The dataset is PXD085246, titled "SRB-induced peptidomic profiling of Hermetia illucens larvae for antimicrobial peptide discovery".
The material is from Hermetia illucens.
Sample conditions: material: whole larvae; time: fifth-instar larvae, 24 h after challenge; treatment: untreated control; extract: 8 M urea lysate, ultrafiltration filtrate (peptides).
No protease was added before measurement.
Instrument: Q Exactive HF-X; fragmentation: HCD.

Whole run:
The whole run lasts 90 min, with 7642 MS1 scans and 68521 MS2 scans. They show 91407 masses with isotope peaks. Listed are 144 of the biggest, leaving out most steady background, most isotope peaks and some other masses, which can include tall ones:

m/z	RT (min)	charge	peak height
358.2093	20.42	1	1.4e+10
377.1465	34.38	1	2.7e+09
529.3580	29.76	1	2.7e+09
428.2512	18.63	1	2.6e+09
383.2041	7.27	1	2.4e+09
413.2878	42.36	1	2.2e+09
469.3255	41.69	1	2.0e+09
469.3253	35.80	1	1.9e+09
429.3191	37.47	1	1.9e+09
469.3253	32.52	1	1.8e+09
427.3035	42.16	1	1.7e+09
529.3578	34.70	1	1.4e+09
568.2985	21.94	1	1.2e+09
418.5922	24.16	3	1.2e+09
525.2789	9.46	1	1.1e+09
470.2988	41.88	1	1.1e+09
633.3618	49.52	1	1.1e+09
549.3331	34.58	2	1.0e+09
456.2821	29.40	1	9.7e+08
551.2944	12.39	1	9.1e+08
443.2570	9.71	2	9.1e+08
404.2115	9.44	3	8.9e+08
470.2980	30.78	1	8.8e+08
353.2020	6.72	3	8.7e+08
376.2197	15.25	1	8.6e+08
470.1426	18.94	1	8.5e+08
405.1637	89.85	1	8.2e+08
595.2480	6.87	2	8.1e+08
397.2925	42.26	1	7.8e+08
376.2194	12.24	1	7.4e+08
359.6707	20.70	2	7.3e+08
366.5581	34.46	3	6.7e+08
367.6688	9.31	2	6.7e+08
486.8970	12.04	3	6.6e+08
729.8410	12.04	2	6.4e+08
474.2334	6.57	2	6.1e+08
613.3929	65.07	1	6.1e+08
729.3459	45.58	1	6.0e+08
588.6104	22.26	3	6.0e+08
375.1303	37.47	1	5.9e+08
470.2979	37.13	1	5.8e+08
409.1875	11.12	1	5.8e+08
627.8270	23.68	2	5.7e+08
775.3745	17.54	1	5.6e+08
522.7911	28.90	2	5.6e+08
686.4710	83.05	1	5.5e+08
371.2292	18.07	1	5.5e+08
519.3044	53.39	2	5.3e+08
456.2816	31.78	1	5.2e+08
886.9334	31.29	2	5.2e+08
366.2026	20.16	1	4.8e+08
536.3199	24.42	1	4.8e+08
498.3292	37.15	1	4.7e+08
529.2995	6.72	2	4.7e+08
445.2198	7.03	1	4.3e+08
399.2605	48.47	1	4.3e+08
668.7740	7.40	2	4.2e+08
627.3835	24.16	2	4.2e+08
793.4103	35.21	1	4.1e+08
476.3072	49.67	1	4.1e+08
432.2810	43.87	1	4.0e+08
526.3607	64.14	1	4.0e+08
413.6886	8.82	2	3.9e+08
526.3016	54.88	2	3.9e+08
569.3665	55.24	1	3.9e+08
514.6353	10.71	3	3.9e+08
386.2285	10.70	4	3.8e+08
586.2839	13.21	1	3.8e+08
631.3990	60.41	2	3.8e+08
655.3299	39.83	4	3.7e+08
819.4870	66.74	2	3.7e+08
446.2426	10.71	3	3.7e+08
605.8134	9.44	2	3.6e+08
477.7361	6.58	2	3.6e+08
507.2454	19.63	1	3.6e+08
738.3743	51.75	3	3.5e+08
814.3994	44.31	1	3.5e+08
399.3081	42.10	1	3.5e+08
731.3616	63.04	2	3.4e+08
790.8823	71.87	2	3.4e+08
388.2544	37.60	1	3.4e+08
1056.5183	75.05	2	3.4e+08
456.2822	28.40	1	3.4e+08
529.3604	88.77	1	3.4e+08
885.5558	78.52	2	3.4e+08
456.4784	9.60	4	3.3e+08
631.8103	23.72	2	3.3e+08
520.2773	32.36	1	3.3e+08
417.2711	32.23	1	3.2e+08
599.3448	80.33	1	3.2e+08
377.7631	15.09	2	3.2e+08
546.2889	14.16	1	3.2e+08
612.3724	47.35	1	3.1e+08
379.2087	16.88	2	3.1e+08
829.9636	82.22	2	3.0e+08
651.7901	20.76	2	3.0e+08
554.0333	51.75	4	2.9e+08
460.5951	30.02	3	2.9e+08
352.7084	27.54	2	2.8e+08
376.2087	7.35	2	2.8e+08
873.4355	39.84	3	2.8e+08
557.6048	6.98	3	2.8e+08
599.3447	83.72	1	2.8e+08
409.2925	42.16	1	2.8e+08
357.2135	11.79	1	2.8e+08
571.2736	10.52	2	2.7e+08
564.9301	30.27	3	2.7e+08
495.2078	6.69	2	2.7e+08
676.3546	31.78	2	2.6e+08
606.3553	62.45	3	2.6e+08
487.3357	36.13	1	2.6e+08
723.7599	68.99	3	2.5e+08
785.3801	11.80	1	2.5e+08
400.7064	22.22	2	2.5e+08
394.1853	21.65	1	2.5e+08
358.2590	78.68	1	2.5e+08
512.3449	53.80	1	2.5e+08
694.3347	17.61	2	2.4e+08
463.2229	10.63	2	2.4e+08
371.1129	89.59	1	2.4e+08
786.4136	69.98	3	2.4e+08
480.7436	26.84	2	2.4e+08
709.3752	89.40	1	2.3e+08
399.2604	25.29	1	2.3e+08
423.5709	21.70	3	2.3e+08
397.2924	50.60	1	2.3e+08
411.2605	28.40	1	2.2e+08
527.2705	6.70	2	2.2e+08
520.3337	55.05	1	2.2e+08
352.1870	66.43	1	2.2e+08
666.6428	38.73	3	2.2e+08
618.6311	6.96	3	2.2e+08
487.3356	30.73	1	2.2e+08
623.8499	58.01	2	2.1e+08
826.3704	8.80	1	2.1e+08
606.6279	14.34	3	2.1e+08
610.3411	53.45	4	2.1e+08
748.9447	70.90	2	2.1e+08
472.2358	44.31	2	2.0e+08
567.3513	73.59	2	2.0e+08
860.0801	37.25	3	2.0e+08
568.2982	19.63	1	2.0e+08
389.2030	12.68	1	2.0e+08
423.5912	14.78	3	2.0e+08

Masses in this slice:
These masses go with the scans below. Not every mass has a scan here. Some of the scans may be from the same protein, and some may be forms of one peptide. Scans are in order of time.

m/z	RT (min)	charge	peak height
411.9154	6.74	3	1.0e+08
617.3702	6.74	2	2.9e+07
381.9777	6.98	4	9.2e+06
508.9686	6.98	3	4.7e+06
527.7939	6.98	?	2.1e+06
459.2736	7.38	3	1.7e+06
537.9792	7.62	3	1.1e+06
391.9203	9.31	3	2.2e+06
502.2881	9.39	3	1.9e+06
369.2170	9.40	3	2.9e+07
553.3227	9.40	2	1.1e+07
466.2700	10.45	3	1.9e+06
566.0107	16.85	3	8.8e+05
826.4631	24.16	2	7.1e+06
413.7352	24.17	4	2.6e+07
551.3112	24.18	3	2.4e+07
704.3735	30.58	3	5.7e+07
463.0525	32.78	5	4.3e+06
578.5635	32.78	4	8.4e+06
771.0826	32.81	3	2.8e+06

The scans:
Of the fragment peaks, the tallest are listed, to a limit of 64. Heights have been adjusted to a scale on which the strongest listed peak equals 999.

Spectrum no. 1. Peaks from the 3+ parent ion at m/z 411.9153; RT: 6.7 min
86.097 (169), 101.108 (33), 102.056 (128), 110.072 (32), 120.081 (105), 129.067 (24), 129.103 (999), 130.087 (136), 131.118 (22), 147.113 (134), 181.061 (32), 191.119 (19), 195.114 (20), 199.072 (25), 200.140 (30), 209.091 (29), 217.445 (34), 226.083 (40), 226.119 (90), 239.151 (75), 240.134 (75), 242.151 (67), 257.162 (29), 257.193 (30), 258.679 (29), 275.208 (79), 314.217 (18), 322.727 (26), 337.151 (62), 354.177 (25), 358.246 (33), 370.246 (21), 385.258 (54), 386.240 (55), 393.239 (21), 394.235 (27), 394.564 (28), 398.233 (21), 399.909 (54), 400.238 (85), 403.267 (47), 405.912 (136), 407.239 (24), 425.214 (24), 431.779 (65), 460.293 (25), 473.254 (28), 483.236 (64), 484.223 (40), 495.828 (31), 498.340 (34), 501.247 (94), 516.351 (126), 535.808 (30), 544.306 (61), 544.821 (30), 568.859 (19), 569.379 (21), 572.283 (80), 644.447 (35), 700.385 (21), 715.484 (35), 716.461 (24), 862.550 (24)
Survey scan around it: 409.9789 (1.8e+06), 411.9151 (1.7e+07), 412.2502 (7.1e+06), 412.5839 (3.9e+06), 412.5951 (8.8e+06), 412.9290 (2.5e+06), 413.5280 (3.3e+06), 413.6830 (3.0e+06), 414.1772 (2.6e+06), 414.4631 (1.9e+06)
Leading candidate: ENKFAKLQKK (confidence 0.99)
Annotation:
ion	m/z
Imm-L/I	86.10
Imm-K	101.11
a1	102.06
Imm-F	120.08
y1-H2O	129.10
y1-NH3	130.09
y1	147.11
AK internal	200.14
b2-H2O	226.08
LQ internal	242.15
QK internal	257.16
y4 2+	258.68
y2	275.21
y5-NH3 2+	314.22
y5 2+	322.73
b3-H2O	354.18
y6 2+	358.25
KLQ internal	370.25
y3-H2O	385.26
y3-NH3	386.24
y3	403.27
precursor-H2O 3+	405.91
b7-H2O 2+	407.24
y7 2+	431.78
FAKL internal	460.29
y8 2+	495.83
y4-H2O	498.34
b4-H2O	501.25
y4	516.35
b9-NH3 2+	535.81
b5-H2O	572.28
y5	644.45
b6-H2O	700.39
y6	715.48
y7	862.55

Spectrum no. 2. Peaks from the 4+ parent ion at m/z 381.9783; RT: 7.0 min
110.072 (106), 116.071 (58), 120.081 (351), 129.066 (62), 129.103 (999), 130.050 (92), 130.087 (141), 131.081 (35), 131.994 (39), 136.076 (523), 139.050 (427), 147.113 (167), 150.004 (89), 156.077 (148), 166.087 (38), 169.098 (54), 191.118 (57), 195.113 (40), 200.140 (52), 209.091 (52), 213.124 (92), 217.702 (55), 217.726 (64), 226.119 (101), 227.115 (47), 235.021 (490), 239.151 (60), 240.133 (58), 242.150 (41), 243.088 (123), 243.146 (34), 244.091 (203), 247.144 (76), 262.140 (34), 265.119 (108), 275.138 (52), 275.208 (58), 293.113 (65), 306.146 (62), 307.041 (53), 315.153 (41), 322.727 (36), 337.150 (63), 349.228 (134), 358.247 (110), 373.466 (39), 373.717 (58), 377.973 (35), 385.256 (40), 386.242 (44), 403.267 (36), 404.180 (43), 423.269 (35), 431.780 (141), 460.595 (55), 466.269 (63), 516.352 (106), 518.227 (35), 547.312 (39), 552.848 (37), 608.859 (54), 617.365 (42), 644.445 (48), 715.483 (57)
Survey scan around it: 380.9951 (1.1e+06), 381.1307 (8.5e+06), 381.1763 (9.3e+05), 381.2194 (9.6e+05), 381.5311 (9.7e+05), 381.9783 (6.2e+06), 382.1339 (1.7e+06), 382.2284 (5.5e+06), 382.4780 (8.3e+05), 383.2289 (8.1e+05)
Relative to scan 1, this peptide measures about 291.16 Da heavier. Shared peaks include that scan's y2, y3, y4, y5, y5 2+, y6, y6 2+ and y7 2+.
Leading candidate: KYENKFAKLQKK (confidence 0.99)
Annotation:
ion	m/z
Imm-F	120.08
y1-H2O	129.10
y1-NH3	130.09
Imm-Y	136.08
y1	147.11
b2-NH3	275.14
y2	275.21
y5 2+	322.73
y6 2+	358.25
y3-H2O	385.26
y3-NH3	386.24
y3	403.27
b3-NH3	404.18
y7-NH3 2+	423.27
y7 2+	431.78
y11 3+	466.27
y4	516.35
b4-NH3	518.23
y9 2+	552.85
y10-NH3 2+	608.86
y10 2+	617.37
y5	644.45
y6	715.48

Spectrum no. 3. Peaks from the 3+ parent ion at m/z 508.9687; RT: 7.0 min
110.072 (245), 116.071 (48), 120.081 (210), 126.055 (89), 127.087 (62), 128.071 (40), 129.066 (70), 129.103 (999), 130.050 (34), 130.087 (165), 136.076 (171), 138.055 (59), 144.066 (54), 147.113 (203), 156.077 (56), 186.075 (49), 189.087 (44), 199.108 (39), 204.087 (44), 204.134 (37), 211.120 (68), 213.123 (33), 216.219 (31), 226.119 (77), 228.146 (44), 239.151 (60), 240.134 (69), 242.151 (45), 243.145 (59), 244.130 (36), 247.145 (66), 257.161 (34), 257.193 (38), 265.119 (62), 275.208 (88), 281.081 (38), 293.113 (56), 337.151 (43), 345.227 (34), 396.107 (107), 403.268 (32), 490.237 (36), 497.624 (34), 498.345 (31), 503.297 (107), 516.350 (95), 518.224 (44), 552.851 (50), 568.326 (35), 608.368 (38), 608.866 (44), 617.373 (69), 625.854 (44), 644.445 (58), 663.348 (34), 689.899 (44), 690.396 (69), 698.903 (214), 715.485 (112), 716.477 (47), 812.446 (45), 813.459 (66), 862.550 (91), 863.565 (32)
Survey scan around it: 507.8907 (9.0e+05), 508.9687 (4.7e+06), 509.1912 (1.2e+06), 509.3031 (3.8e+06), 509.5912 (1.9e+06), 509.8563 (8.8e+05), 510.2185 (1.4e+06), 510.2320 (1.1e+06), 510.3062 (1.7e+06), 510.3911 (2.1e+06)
The same neutral mass as scan 2, in a different charge state and at about the same time. The peaks in common include scan 2's y1, y2, y3, y4, y5, y6, y9 2+ and y10 2+.
Leading candidate: KYENKFAKLQKK (confidence 0.99)
Annotation:
ion	m/z
Imm-F	120.08
y1-H2O	129.10
y1-NH3	130.09
Imm-Y	136.08
y1	147.11
y2	275.21
y3	403.27
y4-H2O	498.35
precursor-NH3 3+	503.30
y4	516.35
b4-NH3	518.22
y9 2+	552.85
y10-H2O 2+	608.37
y10-NH3 2+	608.87
y10 2+	617.37
b10 2+	625.85
y5	644.45
b5	663.35
b11 2+	689.90
y11-NH3 2+	690.40
y11 2+	698.90
y6	715.49
y7	862.55

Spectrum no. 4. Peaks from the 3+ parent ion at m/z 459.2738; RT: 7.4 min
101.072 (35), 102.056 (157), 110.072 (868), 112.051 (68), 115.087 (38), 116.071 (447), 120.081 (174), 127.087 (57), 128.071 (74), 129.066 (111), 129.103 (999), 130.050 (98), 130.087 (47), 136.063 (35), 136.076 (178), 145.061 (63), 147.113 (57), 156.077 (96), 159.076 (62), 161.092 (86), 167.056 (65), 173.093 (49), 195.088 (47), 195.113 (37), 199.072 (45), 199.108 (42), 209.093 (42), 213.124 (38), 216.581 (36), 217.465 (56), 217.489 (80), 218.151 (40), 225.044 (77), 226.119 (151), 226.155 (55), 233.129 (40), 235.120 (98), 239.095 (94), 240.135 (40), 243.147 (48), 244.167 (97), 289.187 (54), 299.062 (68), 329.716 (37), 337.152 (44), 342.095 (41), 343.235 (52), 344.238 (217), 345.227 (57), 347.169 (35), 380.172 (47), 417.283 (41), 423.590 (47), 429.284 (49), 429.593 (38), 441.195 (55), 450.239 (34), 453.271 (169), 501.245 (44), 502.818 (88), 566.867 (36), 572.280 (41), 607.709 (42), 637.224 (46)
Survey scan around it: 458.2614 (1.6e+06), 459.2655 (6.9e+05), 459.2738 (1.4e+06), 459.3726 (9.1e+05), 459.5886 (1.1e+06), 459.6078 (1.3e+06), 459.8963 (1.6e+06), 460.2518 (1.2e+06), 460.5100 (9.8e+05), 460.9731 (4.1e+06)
Relative to scan 1, this peptide measures about 142.08 Da heavier. Moved by the same mass, divided by the ion's charge: that scan's y1 to 289.19 (y3 here), y2 to 417.28 (y4 here), y4 2+ to 329.72 (y6 2+ here), y6 2+ to 429.28 (y8 2+ here), y7 2+ to 502.82 (y9 2+ here).
Leading candidate: ENKFAKLQKKAA (confidence 0.99)
Annotation:
ion	m/z
Imm-Q	101.07
a1	102.06
Imm-F	120.08
y2	161.09
y3	289.19
y6 2+	329.72
y4	417.28
y8 2+	429.28
precursor-H2O 3+	453.27
b4-H2O	501.25
y9 2+	502.82
y10 2+	566.87
b5-H2O	572.28

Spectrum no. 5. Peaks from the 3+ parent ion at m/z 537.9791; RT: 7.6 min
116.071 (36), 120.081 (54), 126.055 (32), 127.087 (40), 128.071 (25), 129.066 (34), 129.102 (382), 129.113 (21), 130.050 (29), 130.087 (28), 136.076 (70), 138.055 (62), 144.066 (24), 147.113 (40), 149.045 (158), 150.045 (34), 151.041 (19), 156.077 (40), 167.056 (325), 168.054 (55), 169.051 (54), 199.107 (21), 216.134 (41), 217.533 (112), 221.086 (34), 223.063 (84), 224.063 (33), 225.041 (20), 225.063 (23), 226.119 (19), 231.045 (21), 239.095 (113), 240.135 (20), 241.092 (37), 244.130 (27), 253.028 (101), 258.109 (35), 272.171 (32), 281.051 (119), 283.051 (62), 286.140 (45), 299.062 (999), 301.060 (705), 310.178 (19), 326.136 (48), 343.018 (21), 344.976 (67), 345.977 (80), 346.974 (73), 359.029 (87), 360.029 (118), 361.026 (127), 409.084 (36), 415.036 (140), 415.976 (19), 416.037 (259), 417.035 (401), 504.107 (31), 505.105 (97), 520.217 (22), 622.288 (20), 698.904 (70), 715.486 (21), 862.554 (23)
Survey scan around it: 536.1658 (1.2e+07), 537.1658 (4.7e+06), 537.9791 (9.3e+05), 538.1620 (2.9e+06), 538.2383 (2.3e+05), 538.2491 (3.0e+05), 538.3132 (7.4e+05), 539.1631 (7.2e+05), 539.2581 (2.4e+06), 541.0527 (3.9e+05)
Relative to scan 3, the neutral mass is about 87.03 Da heavier. The peaks in common include that scan's y1, y6, y7 and y11 2+.
Leading candidate: SKYENKFAKLQKK (confidence 0.90)
Annotation:
ion	m/z
Imm-F	120.08
y1-H2O	129.10
y1-NH3	130.09
Imm-Y	136.08
y1	147.11
b2-NH3	199.11
b2	216.13
b5	622.29
y11 2+	698.90
y6	715.49
y7	862.55

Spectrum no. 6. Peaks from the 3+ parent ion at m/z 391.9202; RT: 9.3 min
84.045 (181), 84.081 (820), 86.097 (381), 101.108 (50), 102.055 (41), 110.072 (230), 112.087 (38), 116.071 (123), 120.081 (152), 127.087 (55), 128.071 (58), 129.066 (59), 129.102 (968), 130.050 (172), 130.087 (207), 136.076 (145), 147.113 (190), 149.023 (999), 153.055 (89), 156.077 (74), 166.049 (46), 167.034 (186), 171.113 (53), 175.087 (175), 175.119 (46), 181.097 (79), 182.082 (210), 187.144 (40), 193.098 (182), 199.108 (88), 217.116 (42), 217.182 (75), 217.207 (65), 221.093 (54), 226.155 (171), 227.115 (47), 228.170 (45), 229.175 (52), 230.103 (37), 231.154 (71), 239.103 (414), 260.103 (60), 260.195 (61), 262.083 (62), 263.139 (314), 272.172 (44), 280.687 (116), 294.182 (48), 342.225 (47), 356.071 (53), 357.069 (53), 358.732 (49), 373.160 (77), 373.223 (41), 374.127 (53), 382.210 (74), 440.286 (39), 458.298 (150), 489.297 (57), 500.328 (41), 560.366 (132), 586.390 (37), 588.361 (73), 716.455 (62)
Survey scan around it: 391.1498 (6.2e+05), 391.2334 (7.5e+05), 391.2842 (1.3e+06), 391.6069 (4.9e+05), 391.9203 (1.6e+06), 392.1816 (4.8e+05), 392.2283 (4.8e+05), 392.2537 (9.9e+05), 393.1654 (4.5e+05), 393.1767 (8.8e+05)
Leading candidate: RGKFVKPTLK (confidence 0.99)
Annotation:
ion	m/z
Imm-K-NH3	84.08
Imm-L/I	86.10
Imm-K	101.11
Imm-R-NH3	112.09
Imm-F	120.08
y1-H2O	129.10
y1-NH3	130.09
y1	147.11
y2	260.20
b3	342.23
b6 2+	358.73
y4-H2O	440.29
y4	458.30
b4	489.30
a5	560.37
y5	586.39
b5	588.36
b6	716.46

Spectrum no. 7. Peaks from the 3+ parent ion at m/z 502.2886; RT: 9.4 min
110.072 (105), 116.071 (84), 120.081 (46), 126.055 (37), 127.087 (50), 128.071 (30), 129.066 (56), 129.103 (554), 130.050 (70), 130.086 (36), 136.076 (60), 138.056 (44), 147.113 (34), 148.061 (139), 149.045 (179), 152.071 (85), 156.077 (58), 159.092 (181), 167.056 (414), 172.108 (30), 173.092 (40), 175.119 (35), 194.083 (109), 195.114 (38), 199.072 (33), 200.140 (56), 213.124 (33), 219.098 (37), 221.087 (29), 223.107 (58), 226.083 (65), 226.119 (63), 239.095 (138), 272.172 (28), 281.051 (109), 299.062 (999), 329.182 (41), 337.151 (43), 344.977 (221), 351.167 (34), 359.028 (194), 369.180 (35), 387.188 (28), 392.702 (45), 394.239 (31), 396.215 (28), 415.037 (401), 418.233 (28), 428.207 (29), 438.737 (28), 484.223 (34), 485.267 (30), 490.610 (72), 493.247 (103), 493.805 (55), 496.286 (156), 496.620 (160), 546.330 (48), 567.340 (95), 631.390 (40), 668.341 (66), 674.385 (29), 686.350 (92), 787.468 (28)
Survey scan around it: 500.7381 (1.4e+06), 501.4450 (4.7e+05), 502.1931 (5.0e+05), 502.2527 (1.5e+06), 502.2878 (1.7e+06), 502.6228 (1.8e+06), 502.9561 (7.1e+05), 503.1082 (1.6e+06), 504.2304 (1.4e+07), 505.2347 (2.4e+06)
Against scan 4, this peptide measures about 129.04 Da heavier. Moved by the same mass, divided by the ion's charge: that scan's y3 to 418.23 (y4 here), y4 to 546.33 (y5 here), y6 2+ to 394.24 (y7 2+ here), y8 2+ to 493.81 (y9 2+ here), y9 2+ to 567.34 (y10 2+ here).
Leading candidate: ENKFAKLQKKAAE (confidence 0.99)
Annotation:
ion	m/z
Imm-F	120.08
y1-H2O	130.05
y1	148.06
y2	219.10
b2-H2O	226.08
y6-NH3 2+	329.18
y7 2+	394.24
y4	418.23
y9 2+	493.81
precursor-H2O 3+	496.29
precursor-NH3 3+	496.62
y5	546.33
y10 2+	567.34
y11 2+	631.39
y6	674.39
y7	787.47

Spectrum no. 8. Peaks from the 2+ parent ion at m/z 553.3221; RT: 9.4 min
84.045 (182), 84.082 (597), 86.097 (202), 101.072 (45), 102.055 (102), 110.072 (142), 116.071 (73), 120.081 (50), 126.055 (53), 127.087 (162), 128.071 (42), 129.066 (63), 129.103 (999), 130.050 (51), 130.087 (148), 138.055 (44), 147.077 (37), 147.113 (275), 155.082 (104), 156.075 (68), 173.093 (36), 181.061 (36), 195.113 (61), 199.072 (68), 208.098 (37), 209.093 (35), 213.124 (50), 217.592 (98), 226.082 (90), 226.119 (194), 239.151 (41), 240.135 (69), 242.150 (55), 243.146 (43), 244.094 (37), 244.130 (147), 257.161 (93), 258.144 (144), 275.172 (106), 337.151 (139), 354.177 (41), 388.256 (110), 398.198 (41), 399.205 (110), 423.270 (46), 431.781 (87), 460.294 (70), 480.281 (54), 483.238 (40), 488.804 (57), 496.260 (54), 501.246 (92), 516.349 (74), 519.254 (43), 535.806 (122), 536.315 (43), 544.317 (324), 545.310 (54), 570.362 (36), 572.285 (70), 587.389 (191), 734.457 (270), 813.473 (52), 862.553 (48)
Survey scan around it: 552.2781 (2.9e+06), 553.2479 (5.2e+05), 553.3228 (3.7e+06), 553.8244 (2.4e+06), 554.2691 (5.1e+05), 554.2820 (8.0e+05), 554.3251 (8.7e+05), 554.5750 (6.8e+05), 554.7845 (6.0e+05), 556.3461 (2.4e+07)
Compared with scan 1, this peptide measures about 128.09 Da lighter. The peaks in common include scan 1's y1. Shifted by that mass: scan 1's y3 to 275.17 (y2 here), y4 to 388.26 (y3 here), y5 to 516.35 (y4 here), y6 to 587.39 (y5 here), y7 to 734.46 (y6 here).
Leading candidate: ENKFAKLQK (confidence 0.99)
Annotation:
ion	m/z
Imm-E-H2O	84.05
Imm-K-NH3	84.08
Imm-L/I	86.10
Imm-Q	101.07
a1	102.06
Imm-F	120.08
y1-H2O	129.10
y1-NH3	130.09
y1	147.11
b2-H2O	226.08
b2	244.09
y2-H2O	257.16
y2-NH3	258.14
y2	275.17
b3-H2O	354.18
y3	388.26
y7-NH3 2+	423.27
y7 2+	431.78
FAKL internal	460.29
y8 2+	488.80
b4-H2O	501.25
y4	516.35
b4	519.25
precursor-H2O 2+	544.32
y5-NH3	570.36
b5-H2O	572.29
y5	587.39
y6	734.46
y7	862.55

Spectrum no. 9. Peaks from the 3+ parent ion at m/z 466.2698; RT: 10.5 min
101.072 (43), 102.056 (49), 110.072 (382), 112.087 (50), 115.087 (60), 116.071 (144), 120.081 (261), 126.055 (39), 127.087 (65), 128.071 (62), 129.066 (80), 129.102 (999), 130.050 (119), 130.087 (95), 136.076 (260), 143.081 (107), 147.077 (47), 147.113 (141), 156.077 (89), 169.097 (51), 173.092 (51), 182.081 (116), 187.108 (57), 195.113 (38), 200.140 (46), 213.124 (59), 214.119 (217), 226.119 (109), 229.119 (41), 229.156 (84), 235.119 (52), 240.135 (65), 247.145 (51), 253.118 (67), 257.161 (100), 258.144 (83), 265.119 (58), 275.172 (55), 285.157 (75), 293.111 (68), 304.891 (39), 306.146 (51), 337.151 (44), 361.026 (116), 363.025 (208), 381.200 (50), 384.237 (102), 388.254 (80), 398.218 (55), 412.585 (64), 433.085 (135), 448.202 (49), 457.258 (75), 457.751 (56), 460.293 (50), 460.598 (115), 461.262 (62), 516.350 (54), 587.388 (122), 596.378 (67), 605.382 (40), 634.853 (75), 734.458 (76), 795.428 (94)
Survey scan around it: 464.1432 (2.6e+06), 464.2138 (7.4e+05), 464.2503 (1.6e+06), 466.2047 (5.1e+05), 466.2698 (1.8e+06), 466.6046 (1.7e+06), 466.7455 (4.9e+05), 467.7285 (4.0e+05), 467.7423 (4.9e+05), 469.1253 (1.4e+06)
Compared with scan 2, this peptide measures about 128.10 Da lighter. Recurring here: that scan's y1. Moved by the same mass: that scan's y3 to 275.17 (y2 here), y4 to 388.25 (y3 here), y5 to 516.35 (y4 here), y6 to 587.39 (y5 here).
Leading candidate: KYENKFAKLQK (confidence 0.99)
Annotation:
ion	m/z
Imm-Q	101.07
Imm-E	102.06
Imm-F	120.08
y1-H2O	129.10
y1-NH3	130.09
Imm-Y	136.08
y1	147.11
y2-H2O	257.16
y2-NH3	258.14
y2	275.17
y3	388.25
FAKL internal	460.29
precursor-NH3 3+	460.60
y4	516.35
y5	587.39
y10 2+	634.85
y6	734.46

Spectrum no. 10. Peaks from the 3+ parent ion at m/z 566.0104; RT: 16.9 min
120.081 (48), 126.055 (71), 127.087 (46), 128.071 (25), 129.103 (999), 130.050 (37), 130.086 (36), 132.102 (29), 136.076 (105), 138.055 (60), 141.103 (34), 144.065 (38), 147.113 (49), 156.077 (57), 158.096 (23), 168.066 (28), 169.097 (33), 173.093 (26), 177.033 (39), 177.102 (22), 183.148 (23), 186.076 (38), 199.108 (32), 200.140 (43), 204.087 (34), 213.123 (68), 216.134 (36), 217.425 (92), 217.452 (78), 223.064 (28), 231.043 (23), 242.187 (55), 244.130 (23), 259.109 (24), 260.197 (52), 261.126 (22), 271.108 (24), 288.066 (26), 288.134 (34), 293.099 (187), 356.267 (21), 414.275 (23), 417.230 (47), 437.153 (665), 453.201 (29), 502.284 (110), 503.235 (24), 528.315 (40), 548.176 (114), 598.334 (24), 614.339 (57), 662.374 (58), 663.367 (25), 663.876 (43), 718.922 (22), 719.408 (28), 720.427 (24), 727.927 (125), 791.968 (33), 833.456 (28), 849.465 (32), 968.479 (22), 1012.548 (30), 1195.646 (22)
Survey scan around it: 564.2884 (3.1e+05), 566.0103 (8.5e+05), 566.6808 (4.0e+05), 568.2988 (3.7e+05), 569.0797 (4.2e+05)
Leading candidate: LKKVSKYENKFAKL (confidence 0.90)
Annotation:
ion	m/z
Imm-F	120.08
y1	132.10
Imm-Y	136.08
b2	242.19
y2	260.20
y13 3+	528.32
y10 2+	614.34
y11 2+	663.88
b12 2+	718.92
y12-NH3 2+	719.41
y12 2+	727.93
y13 2+	791.97
y8	1012.55

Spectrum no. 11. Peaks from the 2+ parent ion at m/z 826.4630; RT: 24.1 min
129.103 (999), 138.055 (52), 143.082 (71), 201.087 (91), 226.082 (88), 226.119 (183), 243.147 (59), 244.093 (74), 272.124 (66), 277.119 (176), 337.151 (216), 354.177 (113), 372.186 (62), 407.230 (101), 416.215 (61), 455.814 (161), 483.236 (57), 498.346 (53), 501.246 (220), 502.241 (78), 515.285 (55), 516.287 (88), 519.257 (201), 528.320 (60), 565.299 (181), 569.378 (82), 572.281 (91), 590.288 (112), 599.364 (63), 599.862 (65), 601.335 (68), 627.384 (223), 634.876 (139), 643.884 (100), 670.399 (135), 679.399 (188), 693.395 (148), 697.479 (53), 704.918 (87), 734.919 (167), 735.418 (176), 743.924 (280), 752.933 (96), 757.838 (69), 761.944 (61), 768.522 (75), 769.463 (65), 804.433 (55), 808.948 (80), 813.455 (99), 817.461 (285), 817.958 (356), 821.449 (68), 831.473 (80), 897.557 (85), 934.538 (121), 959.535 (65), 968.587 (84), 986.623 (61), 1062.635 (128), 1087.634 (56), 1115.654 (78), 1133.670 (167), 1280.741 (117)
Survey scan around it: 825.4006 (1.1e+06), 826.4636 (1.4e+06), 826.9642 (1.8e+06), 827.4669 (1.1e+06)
Relative to scan 7, this peptide measures about 147.07 Da heavier. Moved by the same mass, divided by the ion's charge: scan 7's y4 to 565.30 (y5 here), y5 to 693.40 (y6 here), y6 to 821.45 (y7 here), y7 to 934.54 (y8 here), y11 2+ to 704.92 (y12 2+ here).
Leading candidate: ENKFAKLQKKAAEF (confidence 0.99)
Annotation:
ion	m/z
AA internal	143.08
AE internal	201.09
b2-H2O	226.08
NK internal	243.15
b2	244.09
AAE internal	272.12
y2-H2O	277.12
b3-H2O	354.18
b3	372.19
b7-H2O 2+	407.23
b4-H2O	501.25
b4	519.26
y5	565.30
b5-H2O	572.28
b5	590.29
b10-H2O 2+	599.36
b10-H2O 2+ M+1	599.86
b11-H2O 2+	634.88
b11 2+	643.88
b12-H2O 2+	670.40
b12 2+	679.40
y6	693.40
y12 2+	704.92
b13-H2O 2+	734.92
b13-NH3 2+	735.42
b13 2+	743.92
y13-H2O 2+	752.93
y13 2+	761.94
y7-NH3	804.43
b7-H2O	813.46
precursor-H2O 2+	817.46
precursor-NH3 2+	817.96
y7	821.45
b7	831.47
y8	934.54
b8	959.54
y9	1062.64
b9	1087.63
y10-H2O	1115.65
y10	1133.67
y11	1280.74

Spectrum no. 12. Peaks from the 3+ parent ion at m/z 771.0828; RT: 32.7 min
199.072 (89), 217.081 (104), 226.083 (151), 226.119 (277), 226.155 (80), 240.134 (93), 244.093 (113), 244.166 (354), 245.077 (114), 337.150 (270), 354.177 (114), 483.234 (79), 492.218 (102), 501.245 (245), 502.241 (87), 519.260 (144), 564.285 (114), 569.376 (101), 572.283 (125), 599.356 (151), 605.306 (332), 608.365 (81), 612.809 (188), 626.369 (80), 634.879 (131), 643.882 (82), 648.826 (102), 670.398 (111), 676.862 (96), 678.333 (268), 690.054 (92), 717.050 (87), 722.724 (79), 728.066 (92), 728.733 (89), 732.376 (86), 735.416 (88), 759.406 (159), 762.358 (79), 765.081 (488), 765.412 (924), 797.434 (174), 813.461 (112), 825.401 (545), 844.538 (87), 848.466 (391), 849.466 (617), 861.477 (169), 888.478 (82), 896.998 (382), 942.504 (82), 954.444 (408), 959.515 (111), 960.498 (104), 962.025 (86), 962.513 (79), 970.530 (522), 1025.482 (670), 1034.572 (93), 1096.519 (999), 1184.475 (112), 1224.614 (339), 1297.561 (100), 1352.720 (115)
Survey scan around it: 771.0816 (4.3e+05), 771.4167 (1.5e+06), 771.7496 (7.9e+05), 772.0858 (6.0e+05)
Relative to scan 11, this peptide measures about 659.32 Da heavier. Shared peaks include that scan's b2, b4 and b11 2+. Moved by the same mass, divided by the ion's charge: scan 11's y5 to 1224.61 (y10 here), y6 to 1352.72 (y11 here), y12 2+ to 1034.57 (y17 2+ here).
Leading candidate: ENKFAKLQKKAAEFNFRNQ (confidence 0.99)
Annotation:
ion	m/z
b2-H2O	226.08
b2	244.09
b3-H2O	354.18
b4-H2O	501.25
b4	519.26
y4	564.29
b5-H2O	572.28
b10-H2O 2+	599.36
b10 2+	608.37
y10 2+	612.81
b11-H2O 2+	634.88
b11 2+	643.88
b12-H2O 2+	670.40
y11 2+	676.86
y5	678.33
y17 3+	690.05
y18 3+	728.07
y12-NH3 2+	732.38
b13-NH3 2+	735.42
precursor-H2O 3+	765.08
precursor-NH3 3+	765.41
y13 2+	797.43
b7-H2O	813.46
y6	825.40
y14 2+	861.48
y15-NH3 2+	888.48
y15 2+	897.00
b8-NH3	942.50
y7	954.44
y16-NH3 2+	962.03
y16 2+	970.53
y8	1025.48
y17 2+	1034.57
y9	1096.52
y10	1224.61
y11	1352.72

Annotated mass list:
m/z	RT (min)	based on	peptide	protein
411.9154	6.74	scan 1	ENKFAKLQKK	Troponin I (A0A7R8V3H8)
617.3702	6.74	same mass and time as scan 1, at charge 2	ENKFAKLQKK	Troponin I (A0A7R8V3H8)
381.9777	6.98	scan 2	KYENKFAKLQKK	Troponin I (A0A7R8V3H8)
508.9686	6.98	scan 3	KYENKFAKLQKK	Troponin I (A0A7R8V3H8)
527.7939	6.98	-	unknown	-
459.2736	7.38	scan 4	ENKFAKLQKKAA	Troponin I (A0A7R8V3H8)
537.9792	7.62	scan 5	SKYENKFAKLQKK	Troponin I (A0A7R8V3H8)
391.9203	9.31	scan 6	RGKFVKPTLK	Troponin I (A0A7R8V3H8)
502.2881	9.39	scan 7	ENKFAKLQKKAAE	Troponin I (A0A7R8V3H8)
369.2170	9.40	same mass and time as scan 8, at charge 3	ENKFAKLQK	Troponin I (A0A7R8V3H8)
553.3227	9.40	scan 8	ENKFAKLQK	Troponin I (A0A7R8V3H8)
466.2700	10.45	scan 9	KYENKFAKLQK	Troponin I (A0A7R8V3H8)
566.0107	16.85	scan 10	LKKVSKYENKFAKL	Troponin I (A0A7R8V3H8)
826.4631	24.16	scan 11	ENKFAKLQKKAAEF	Troponin I (A0A7R8V3H8)
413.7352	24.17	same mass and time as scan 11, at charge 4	ENKFAKLQKKAAEF	Troponin I (A0A7R8V3H8)
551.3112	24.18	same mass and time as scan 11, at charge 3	ENKFAKLQKKAAEF	Troponin I (A0A7R8V3H8)
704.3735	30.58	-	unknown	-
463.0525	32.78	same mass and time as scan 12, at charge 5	ENKFAKLQKKAAEFNFRNQ	Troponin I (A0A7R8V3H8)
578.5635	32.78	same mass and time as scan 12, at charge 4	ENKFAKLQKKAAEFNFRNQ	Troponin I (A0A7R8V3H8)
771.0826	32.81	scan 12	ENKFAKLQKKAAEFNFRNQ	Troponin I (A0A7R8V3H8)

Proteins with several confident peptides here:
- Scans 1, 2, 3, 4, 5, 6, 7, 8, 9, 10, 11 and 12: 11 peptides of Troponin I (HERILL_LOCUS13438, A0A7R8V3H8). These scans cover residues 141-174 of its 286 residues.